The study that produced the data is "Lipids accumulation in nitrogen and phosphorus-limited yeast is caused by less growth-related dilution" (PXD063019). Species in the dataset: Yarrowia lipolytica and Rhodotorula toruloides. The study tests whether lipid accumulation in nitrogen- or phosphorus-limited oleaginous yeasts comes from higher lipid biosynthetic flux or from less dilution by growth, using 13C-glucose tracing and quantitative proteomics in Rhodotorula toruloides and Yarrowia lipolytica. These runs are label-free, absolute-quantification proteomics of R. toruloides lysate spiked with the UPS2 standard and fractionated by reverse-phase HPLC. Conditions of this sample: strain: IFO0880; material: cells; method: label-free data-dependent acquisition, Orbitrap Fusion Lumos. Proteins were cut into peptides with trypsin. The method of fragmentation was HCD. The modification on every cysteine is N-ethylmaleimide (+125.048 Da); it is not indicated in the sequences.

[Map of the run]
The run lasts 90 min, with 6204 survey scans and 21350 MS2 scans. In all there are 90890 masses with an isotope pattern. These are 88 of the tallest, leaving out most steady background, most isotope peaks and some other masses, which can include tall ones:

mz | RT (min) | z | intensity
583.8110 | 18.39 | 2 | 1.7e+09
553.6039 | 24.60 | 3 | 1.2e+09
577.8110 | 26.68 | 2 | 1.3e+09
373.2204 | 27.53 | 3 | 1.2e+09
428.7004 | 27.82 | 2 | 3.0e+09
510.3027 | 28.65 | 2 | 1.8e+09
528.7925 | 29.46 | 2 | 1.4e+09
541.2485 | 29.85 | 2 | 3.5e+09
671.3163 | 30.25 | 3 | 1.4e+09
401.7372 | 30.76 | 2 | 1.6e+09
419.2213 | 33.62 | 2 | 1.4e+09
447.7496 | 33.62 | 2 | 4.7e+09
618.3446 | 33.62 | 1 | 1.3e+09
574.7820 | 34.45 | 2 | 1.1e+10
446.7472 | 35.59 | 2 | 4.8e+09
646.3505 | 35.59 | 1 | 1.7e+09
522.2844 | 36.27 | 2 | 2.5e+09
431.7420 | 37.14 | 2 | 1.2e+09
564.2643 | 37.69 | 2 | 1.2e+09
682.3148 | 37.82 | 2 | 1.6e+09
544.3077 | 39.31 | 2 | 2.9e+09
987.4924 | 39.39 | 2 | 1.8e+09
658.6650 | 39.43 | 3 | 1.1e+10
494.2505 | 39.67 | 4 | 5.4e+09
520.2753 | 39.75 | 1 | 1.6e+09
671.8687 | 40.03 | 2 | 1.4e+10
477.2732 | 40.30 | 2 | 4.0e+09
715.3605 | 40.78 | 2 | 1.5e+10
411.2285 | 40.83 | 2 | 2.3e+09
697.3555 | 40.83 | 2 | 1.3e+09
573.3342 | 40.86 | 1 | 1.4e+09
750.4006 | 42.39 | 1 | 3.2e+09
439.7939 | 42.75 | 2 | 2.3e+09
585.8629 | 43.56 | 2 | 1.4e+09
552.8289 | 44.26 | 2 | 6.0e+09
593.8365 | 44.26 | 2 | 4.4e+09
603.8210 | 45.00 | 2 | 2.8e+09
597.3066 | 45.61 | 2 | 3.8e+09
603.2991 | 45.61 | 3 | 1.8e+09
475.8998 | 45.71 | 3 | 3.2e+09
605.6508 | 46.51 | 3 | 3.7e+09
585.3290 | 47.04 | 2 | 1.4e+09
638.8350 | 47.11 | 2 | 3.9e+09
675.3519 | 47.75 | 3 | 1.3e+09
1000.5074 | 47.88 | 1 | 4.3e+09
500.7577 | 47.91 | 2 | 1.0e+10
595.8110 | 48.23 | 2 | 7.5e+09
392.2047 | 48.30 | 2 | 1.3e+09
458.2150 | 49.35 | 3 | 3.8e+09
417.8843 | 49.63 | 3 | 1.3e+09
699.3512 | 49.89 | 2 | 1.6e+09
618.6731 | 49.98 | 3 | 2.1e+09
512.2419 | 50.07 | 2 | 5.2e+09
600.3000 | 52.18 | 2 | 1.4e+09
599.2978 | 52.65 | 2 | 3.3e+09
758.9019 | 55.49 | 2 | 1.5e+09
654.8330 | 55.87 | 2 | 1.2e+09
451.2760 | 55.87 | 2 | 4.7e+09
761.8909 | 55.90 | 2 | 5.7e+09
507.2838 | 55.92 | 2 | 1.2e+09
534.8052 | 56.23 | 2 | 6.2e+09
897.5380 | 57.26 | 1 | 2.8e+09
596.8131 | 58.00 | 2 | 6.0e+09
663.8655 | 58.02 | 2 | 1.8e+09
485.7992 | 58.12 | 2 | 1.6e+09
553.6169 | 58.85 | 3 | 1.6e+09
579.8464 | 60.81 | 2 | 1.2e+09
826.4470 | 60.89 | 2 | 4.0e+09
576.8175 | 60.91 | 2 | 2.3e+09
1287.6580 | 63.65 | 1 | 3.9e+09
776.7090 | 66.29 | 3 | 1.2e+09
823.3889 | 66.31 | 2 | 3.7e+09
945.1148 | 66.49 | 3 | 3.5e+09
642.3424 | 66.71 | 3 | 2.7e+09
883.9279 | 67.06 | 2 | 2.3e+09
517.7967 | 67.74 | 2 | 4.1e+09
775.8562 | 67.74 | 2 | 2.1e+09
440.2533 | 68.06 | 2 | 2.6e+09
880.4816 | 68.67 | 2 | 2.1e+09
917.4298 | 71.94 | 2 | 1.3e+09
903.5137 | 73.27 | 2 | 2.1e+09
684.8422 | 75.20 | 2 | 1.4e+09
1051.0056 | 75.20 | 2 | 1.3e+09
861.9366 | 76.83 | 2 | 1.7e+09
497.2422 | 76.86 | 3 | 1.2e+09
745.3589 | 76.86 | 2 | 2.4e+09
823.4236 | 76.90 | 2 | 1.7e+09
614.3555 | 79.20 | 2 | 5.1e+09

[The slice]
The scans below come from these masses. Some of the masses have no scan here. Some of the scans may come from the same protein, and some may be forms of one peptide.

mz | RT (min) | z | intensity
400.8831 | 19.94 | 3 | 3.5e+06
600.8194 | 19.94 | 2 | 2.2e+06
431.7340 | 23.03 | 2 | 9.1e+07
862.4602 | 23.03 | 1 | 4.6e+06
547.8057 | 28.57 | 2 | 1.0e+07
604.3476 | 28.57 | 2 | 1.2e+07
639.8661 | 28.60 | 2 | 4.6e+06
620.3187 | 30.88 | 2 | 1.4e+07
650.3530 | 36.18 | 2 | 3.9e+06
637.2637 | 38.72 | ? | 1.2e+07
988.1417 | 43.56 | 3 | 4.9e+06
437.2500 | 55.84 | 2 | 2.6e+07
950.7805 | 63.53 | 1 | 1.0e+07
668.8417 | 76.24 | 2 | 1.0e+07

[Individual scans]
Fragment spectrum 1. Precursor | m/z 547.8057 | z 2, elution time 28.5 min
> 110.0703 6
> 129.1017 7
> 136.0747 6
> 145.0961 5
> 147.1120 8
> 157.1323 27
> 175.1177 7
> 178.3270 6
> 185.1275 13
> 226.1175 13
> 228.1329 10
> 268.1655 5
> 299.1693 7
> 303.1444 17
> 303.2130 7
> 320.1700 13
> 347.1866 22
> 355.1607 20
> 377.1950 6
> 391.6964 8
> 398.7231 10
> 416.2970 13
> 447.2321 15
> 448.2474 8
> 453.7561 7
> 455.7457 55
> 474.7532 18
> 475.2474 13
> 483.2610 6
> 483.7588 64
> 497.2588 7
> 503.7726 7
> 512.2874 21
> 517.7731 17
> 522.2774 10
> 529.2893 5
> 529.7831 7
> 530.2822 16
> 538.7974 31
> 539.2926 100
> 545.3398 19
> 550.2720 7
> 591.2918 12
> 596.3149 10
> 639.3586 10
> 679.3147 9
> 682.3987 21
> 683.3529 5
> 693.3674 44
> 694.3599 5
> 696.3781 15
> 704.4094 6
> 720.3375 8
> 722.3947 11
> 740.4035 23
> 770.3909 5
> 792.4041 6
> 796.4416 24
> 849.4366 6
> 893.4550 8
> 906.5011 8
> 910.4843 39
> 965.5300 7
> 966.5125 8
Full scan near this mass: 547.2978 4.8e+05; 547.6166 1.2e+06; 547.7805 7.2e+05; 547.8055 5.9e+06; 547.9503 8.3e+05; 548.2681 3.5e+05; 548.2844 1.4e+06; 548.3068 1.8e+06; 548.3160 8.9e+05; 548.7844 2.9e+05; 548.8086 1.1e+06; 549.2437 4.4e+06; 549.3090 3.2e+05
Peptide matches:
1. ALNNHELRK, firm
Ion assignments:
p-NH3++: 539.2926
y7++: 455.7457
y7: 910.4843
p-H2O++: 538.7974
a2: 157.1323
y6: 796.4416
y8++: 512.2874
y5: 682.3987
y4: 545.3398
b8++: 474.7532
y7-NH3++: 447.2321
y3: 416.2970
b2: 185.1275
internal LN: 228.1329
y6++: 398.7231
a5: 522.2774
b6: 679.3147
y1: 147.1120
y7-NH3: 893.4550
y2: 303.2130
b3: 299.1693
y8-NH3++: 503.7726
y1-H2O: 129.1017
b5: 550.2720
H immonium: 110.0703
b7: 792.4041

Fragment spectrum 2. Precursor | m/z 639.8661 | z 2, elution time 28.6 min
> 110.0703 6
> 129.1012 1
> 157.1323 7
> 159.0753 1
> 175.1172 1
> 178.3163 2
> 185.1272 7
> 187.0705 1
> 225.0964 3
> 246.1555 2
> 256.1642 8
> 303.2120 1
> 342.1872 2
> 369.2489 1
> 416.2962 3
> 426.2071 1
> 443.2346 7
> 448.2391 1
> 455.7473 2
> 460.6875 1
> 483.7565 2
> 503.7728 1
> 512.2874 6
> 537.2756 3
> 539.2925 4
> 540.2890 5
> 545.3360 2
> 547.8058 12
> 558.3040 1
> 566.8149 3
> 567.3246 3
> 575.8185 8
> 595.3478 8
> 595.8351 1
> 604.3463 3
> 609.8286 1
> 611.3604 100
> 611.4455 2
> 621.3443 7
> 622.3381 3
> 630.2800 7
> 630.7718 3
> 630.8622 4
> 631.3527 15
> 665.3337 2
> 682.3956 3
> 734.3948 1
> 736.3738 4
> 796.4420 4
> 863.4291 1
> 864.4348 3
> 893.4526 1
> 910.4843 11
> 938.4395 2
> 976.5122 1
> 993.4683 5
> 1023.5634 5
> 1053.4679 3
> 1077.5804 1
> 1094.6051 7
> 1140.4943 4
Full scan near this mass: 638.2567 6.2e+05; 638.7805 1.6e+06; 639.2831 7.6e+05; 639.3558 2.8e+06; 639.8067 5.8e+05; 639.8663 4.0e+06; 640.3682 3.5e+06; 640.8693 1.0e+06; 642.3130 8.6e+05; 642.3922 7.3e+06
Compared with scan 1, this peptide measures about 184.12 Da heavier. Shared peaks include scan 1's y2, y3, y4, y5, y6, y7, y7++ and y8++. Moved by the same mass, divided by the ion's charge: scan 1's b5 to 734.3948 (b7 here), b6 to 863.4291 (b8 here), b7 to 976.5122 (b9 here), b8++ to 566.8149 (b10++ here).
Peptide matches:
1. ALALNNHELRK, firm
Ion assignments:
p-NH3++: 631.3527
y9++: 547.8058
y7: 910.4843
y10-H2O++: 595.3478
b3: 256.1642
y9: 1094.6051
a2: 157.1323
b2: 185.1272
y8++: 512.2874
H immonium: 110.0703
y8: 1023.5634
y6: 796.4420
y9-NH3++: 539.2925
p-H2O++: 630.8622
y10++: 604.3463
b10++: 566.8149
y5: 682.3956
y3: 416.2962
y4: 545.3360
y7++: 455.7473
b8: 863.4291
y7-NH3: 893.4526
y9-NH3: 1077.5804
y8-NH3++: 503.7728
b4: 369.2489
b9: 976.5122
b7: 734.3948
y10-NH3++: 595.8351
b10-NH3++: 558.3040
y1-H2O: 129.1012
y2: 303.2120

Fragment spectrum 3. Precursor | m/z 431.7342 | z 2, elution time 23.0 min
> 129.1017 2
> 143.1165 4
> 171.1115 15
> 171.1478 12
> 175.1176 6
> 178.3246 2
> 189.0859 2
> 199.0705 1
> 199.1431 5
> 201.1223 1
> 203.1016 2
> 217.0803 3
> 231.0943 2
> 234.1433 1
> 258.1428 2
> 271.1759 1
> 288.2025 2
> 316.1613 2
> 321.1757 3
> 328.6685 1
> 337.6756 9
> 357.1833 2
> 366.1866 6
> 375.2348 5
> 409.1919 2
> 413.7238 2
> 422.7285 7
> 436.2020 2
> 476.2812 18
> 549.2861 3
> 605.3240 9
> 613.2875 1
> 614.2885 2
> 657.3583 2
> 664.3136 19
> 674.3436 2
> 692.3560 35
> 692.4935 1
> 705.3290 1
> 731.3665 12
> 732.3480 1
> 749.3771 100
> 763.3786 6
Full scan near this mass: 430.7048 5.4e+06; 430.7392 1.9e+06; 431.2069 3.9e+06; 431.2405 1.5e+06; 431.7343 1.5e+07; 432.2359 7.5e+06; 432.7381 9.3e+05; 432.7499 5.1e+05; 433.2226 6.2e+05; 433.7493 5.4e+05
Peptide matches:
1. IGSETSLR, firm
Ion assignments:
y7: 749.3771
y6: 692.3560
y4: 476.2812
b2: 171.1115
y7-H2O: 731.3665
y6-H2O++: 337.6756
y5: 605.3240
p-H2O++: 422.7285
y1: 175.1176
y7-H2O++: 366.1866
y3: 375.2348
a2: 143.1165
internal SE: 217.0803
y6-H2O: 674.3436
b3: 258.1428
internal TS: 189.0859
y2: 288.2025
y7-NH3: 732.3480
y2-NH3: 271.1759
internal SE-H2O: 199.0705
internal SL: 201.1223

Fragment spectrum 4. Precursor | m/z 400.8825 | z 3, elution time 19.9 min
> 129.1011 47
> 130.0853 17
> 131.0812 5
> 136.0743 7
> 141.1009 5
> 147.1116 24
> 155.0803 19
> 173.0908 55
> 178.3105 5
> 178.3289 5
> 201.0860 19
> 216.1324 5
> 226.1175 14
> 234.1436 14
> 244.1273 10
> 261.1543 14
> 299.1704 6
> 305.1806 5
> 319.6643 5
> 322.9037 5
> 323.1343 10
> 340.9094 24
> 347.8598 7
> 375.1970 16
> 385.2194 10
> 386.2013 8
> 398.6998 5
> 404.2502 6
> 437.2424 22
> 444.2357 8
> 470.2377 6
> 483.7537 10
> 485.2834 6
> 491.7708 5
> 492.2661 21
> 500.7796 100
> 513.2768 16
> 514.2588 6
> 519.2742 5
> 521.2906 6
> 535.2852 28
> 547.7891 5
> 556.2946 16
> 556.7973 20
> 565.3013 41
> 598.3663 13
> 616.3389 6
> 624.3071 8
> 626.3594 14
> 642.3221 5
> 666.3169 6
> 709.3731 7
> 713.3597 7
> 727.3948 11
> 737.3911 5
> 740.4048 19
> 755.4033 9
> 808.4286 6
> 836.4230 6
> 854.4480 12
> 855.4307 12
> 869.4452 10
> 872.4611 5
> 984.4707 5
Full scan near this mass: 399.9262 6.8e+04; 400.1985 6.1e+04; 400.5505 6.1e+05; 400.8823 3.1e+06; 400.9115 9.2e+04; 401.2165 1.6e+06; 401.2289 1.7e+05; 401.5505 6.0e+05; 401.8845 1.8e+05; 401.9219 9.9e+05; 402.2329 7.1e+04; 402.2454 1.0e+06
Peptide matches:
1. AELRDQINNK, firm
Ion assignments:
y8++: 500.7796
a2: 173.0908
y1-H2O: 129.1011
y9++: 565.3013
y1: 147.1116
y8-NH3++: 492.2661
y9-H2O++ M+1: 556.7973
b2: 201.0860
y1-NH3: 130.0853
internal LRDQ: 513.2768
y3: 375.1970
y9-H2O++: 556.2946
y2: 261.1543
y7-H2O: 869.4452
y2-NH3: 244.1273
internal LRD: 385.2194
y7++: 444.2357
b6: 713.3597
y5: 616.3389
b7-H2O: 808.4286
internal ELRD: 514.2588
y8-H2O++: 491.7708
y2++: 131.0812

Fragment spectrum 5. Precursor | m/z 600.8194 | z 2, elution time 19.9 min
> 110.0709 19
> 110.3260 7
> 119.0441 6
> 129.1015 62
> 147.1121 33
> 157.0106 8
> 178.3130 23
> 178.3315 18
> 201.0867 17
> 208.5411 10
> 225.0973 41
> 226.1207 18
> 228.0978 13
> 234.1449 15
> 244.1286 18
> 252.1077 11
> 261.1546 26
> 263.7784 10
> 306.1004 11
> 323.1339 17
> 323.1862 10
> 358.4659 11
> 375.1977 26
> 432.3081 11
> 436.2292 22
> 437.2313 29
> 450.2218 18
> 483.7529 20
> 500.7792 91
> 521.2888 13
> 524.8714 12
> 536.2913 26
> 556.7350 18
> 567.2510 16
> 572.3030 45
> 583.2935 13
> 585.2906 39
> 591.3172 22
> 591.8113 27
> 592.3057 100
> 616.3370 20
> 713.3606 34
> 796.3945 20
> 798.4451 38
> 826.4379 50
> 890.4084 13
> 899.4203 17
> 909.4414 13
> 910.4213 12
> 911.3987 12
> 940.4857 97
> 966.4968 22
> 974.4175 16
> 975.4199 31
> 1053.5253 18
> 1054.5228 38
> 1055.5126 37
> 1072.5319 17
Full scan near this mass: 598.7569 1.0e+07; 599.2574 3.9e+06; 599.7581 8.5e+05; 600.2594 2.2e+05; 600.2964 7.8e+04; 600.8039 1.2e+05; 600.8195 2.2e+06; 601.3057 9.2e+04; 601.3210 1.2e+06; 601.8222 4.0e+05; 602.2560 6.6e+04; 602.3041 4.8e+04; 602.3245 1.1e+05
The same neutral mass as scan 4, in a different charge state and at about the same time. The peaks in common include scan 4's b2, b6, y1, y2, y3, y5 and y8++.
Peptide matches:
1. AELRDQINNK, firm
Ion assignments:
p-NH3++: 592.3057
b8: 940.4857
y8++: 500.7792
y1-H2O: 129.1015
b7: 826.4379
b5: 585.2906
a7: 798.4451
b9: 1054.5228
b6: 713.3606
y1: 147.1121
p-H2O++: 591.8113
y2: 261.1546
y3: 375.1977
y5: 616.3370
y2-NH3: 244.1286
b2: 201.0867

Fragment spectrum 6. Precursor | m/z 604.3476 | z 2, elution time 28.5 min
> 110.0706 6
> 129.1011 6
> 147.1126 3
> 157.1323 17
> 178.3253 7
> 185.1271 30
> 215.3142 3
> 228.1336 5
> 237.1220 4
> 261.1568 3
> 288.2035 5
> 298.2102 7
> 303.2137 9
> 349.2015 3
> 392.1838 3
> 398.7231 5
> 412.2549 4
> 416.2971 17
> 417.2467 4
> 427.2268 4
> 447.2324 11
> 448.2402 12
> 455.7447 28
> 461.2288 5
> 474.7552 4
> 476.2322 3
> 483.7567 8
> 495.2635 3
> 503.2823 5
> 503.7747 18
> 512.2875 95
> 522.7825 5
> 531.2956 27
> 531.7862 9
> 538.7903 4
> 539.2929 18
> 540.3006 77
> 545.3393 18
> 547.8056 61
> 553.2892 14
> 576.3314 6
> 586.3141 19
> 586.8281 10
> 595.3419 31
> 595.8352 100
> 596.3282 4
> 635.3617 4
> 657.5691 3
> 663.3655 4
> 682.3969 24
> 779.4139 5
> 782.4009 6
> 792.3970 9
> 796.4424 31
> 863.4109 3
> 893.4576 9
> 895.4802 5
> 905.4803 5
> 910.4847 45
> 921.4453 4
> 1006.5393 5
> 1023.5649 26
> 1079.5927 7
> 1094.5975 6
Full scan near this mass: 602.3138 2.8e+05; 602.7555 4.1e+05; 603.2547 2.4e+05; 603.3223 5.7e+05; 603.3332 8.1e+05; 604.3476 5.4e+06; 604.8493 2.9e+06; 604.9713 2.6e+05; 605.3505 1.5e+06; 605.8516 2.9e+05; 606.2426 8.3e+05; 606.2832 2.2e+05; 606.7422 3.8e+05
Against scan 2, this peptide measures about 71.04 Da lighter. Shared peaks include that scan's y5, y6, y7, y7++, y8, y8++, y9 and y9++. Shifted by that mass, divided by the ion's charge: that scan's b3 to 185.1271 (b2 here), b4 to 298.2102 (b3 here), b8 to 792.3970 (b7 here), b9 to 905.4803 (b8 here), b10++ to 531.2956 (b9++ here).
Peptide matches:
1. LALNNHELRK, firm
Ion assignments:
p-NH3++: 595.8352
y8++: 512.2875
y9++: 547.8056
y7: 910.4847
y6: 796.4424
p-H2O++: 595.3419
b2: 185.1271
y7++: 455.7447
b9++: 531.2956
y8: 1023.5649
y5: 682.3969
y9-NH3++: 539.2929
y4: 545.3393
y8-NH3++: 503.7747
a2: 157.1323
y3: 416.2971
y7-NH3++: 447.2324
y7-NH3: 893.4576
b7: 792.3970
y2: 303.2137
b3: 298.2102
y1-H2O: 129.1011
H immonium: 110.0706
y9: 1094.5975
b8: 905.4803
y8-NH3: 1006.5393
y6++: 398.7231
y8-H2O++: 503.2823
y6-NH3: 779.4139
b9-NH3++: 522.7825
internal LN: 228.1336
b4: 412.2549
y1: 147.1126

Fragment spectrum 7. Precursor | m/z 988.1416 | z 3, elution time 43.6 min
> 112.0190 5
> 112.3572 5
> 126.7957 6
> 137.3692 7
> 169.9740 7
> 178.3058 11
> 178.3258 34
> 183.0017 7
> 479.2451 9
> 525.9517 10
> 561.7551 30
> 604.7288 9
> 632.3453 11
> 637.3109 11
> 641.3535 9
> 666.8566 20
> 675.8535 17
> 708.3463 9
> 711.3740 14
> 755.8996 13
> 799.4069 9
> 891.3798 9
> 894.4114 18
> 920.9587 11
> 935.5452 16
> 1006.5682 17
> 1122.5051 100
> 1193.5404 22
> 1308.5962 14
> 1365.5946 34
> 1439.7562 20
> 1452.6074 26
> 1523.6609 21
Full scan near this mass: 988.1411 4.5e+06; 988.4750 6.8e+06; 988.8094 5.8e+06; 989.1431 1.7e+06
Peptide matches:
1. LGLGAGRPAAAATSSSAASGDAPMADASATGSSK, good
Ion assignments:
y12: 1122.5051
y15: 1365.5946
y12++: 561.7551
y16: 1452.6074
y13: 1193.5404
y17: 1523.6609
b17: 1439.7562
y10: 894.4114
b16-H2O++: 675.8535
b12: 1006.5682
b11: 935.5452
b17-H2O++: 711.3740
b18++: 755.8996
b15-H2O++: 632.3453
b22++: 920.9587
y7: 637.3109
y8: 708.3463
b19++: 799.4069
y5: 479.2451
b15++: 641.3535

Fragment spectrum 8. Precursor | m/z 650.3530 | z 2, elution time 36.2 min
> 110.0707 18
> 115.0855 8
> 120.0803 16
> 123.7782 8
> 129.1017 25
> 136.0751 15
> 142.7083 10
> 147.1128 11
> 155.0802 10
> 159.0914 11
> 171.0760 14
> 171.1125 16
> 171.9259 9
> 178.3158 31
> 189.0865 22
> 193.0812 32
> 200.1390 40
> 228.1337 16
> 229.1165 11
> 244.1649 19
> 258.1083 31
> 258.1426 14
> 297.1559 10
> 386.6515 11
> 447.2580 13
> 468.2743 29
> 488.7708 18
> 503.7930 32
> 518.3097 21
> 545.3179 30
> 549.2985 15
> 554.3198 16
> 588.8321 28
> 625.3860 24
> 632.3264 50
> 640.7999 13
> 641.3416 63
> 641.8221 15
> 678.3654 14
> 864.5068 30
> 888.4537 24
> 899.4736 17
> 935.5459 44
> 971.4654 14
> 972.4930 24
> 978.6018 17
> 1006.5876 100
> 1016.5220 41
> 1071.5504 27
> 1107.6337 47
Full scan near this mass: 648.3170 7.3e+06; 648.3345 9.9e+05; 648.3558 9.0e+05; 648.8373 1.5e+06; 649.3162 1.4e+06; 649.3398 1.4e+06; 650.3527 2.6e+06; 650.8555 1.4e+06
Peptide matches:
1. LGLGAGRPAAAATSS, firm
Ion assignments:
b12: 1006.5876
p-H2O++: 641.3416
b13: 1107.6337
b11: 935.5459
y12: 1016.5220
b12++: 503.7930
y2: 193.0812
b10: 864.5068
b13-H2O++: 545.3179
b11++: 468.2743
b14-H2O++: 588.8321
y10: 888.4537
b7: 625.3860
internal TS: 189.0865
b13++: 554.3198
internal GLG: 228.1337
b2: 171.1125
internal TS-H2O: 171.0760

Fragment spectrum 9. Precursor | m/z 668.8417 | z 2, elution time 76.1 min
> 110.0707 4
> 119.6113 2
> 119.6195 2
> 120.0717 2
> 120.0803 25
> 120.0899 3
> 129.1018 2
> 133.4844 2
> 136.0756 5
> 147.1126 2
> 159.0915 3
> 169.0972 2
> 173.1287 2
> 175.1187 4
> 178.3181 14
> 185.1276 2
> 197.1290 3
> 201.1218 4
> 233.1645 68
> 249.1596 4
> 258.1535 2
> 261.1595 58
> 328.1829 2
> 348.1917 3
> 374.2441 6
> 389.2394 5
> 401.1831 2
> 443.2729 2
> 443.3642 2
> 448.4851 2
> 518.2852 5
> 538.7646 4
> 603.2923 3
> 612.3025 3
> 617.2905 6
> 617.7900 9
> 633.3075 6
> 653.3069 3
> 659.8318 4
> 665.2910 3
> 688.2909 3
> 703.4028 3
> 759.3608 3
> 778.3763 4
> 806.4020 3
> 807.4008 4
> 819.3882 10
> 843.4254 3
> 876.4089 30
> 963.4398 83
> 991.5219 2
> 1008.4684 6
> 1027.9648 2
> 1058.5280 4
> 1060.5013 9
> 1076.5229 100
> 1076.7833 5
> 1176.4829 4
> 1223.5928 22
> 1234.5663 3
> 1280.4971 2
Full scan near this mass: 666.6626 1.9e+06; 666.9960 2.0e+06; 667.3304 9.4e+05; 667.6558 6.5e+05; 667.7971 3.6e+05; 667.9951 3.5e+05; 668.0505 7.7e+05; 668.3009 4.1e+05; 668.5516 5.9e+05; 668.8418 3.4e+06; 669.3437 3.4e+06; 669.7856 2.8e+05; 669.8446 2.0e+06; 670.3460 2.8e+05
Peptide matches:
1. IFLSGWDELEK, firm
Ion assignments:
y9: 1076.5229
y8: 963.4398
a2: 233.1645
b2: 261.1595
y7: 876.4089
F immonium: 120.0803
y10: 1223.5928
b3: 374.2441
y5: 633.3075
y4: 518.2852
y3: 389.2394
internal LS: 201.1218
y9++: 538.7646
p-H2O++: 659.8318
y10++: 612.3025
internal FLS: 348.1917
y10-H2O++: 603.2923
W immonium: 159.0915
y1: 147.1126
internal LS-CO: 173.1287
y1-H2O: 129.1018

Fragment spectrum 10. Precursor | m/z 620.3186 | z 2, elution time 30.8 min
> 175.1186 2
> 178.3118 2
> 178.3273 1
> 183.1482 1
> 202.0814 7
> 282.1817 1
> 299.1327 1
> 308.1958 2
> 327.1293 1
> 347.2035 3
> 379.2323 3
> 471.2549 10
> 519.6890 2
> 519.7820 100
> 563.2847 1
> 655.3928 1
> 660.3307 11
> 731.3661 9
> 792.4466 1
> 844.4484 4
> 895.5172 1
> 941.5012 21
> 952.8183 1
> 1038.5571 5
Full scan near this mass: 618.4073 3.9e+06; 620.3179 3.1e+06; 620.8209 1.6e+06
Peptide matches:
1. SNPPIAPTDTAR, firm
Ion assignments:
y10++: 519.7820
y9: 941.5012
y6: 660.3307
y9++: 471.2549
y7: 731.3661
b2: 202.0814
y10: 1038.5571
y8: 844.4484
y3: 347.2035
internal PPIA: 379.2323
internal PPI: 308.1958
y1: 175.1186
internal PIA: 282.1817
b3: 299.1327

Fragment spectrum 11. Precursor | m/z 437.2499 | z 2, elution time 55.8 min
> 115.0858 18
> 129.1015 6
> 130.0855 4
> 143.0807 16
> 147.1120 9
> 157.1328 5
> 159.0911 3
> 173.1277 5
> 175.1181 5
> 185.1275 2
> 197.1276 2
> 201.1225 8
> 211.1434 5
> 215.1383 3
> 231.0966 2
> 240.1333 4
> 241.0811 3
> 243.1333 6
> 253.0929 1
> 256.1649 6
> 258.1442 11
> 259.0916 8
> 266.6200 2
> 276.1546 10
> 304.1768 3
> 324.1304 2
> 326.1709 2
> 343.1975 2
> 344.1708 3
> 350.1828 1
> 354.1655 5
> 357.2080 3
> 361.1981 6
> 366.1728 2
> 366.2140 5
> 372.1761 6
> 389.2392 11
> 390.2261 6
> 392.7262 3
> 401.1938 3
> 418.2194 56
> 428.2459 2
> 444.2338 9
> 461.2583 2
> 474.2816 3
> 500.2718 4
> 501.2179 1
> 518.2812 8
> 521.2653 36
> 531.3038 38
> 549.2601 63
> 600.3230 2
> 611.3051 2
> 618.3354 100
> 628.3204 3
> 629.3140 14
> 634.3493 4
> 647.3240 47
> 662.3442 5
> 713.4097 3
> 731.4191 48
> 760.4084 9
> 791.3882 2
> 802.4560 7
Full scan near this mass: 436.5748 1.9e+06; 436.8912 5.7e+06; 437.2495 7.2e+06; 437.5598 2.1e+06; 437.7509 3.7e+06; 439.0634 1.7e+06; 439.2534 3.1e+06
Peptide matches:
1. AALSGLWR, firm
Ion assignments:
y5: 618.3354
y6: 731.4191
y4: 531.3038
a2: 115.0858
b2: 143.0807
internal LSG: 258.1442
internal LS: 201.1225
y7: 802.4560
b3: 256.1649
y2: 361.1981
y1: 175.1181
internal LS-CO: 173.1277
internal AL-CO: 157.1328
y6++: 366.2140
internal LSG-H2O: 240.1333
y2-NH3: 344.1708
y7-H2O++: 392.7262
y3: 474.2816
y6-H2O++: 357.2080
W immonium: 159.0911
y6-H2O: 713.4097
y5-H2O: 600.3230
internal AL: 185.1275
p-H2O++: 428.2459
b4: 343.1975

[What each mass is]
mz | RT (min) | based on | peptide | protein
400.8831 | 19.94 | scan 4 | AELRDQINNK | RuvB-like helicase 2 (A0A511K9I9)
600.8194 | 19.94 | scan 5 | AELRDQINNK | RuvB-like helicase 2 (A0A511K9I9)
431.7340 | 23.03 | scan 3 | IGSETSLR | RuvB-like helicase 2 (A0A511K9I9)
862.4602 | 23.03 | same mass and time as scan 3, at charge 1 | IGSETSLR | RuvB-like helicase 2 (A0A511K9I9)
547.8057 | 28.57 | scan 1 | ALNNHELRK | U4/U6 snRNA-associated-splicing factor PRP24 (A0A2S9ZXG1)
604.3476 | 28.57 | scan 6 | LALNNHELRK | U4/U6 snRNA-associated-splicing factor PRP24 (A0A2S9ZXG1)
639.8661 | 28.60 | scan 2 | ALALNNHELRK | U4/U6 snRNA-associated-splicing factor PRP24 (A0A2S9ZXG1)
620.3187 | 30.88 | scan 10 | SNPPIAPTDTAR | RuvB-like helicase 2 (A0A511K9I9)
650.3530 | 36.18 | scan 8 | LGLGAGRPAAAATSS | U4/U6 snRNA-associated-splicing factor PRP24 (A0A2S9ZXG1)
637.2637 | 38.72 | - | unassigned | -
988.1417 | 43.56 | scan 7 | LGLGAGRPAAAATSSSAASGDAPMADASATGSSK | U4/U6 snRNA-associated-splicing factor PRP24 (A0A2S9ZXG1)
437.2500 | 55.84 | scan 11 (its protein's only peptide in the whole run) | AALSGLWR | RHTO0S27e01794g1_1 (A0A061BHU2) (rests on one peptide)
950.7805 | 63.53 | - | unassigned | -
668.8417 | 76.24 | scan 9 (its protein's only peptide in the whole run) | IFLSGWDELEK | RHTO0S14e03246g1_1 (A0A061BBT7) (rests on one peptide)

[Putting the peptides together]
- Scans 1, 2, 6, 7 and 8: 5 peptides of U4/U6 snRNA-associated-splicing factor PRP24 (AAT19DRAFT_11173, A0A2S9ZXG1). These scans cover residues 843-853 and 1001-1034 of its 1049 residues.
- Scans 3, 4, 5 and 10: 3 peptides of RuvB-like helicase 2 (Rt10032_c02g1035, A0A511K9I9). These scans cover residues 267-276, 390-397 and 840-851 of its 1149 residues.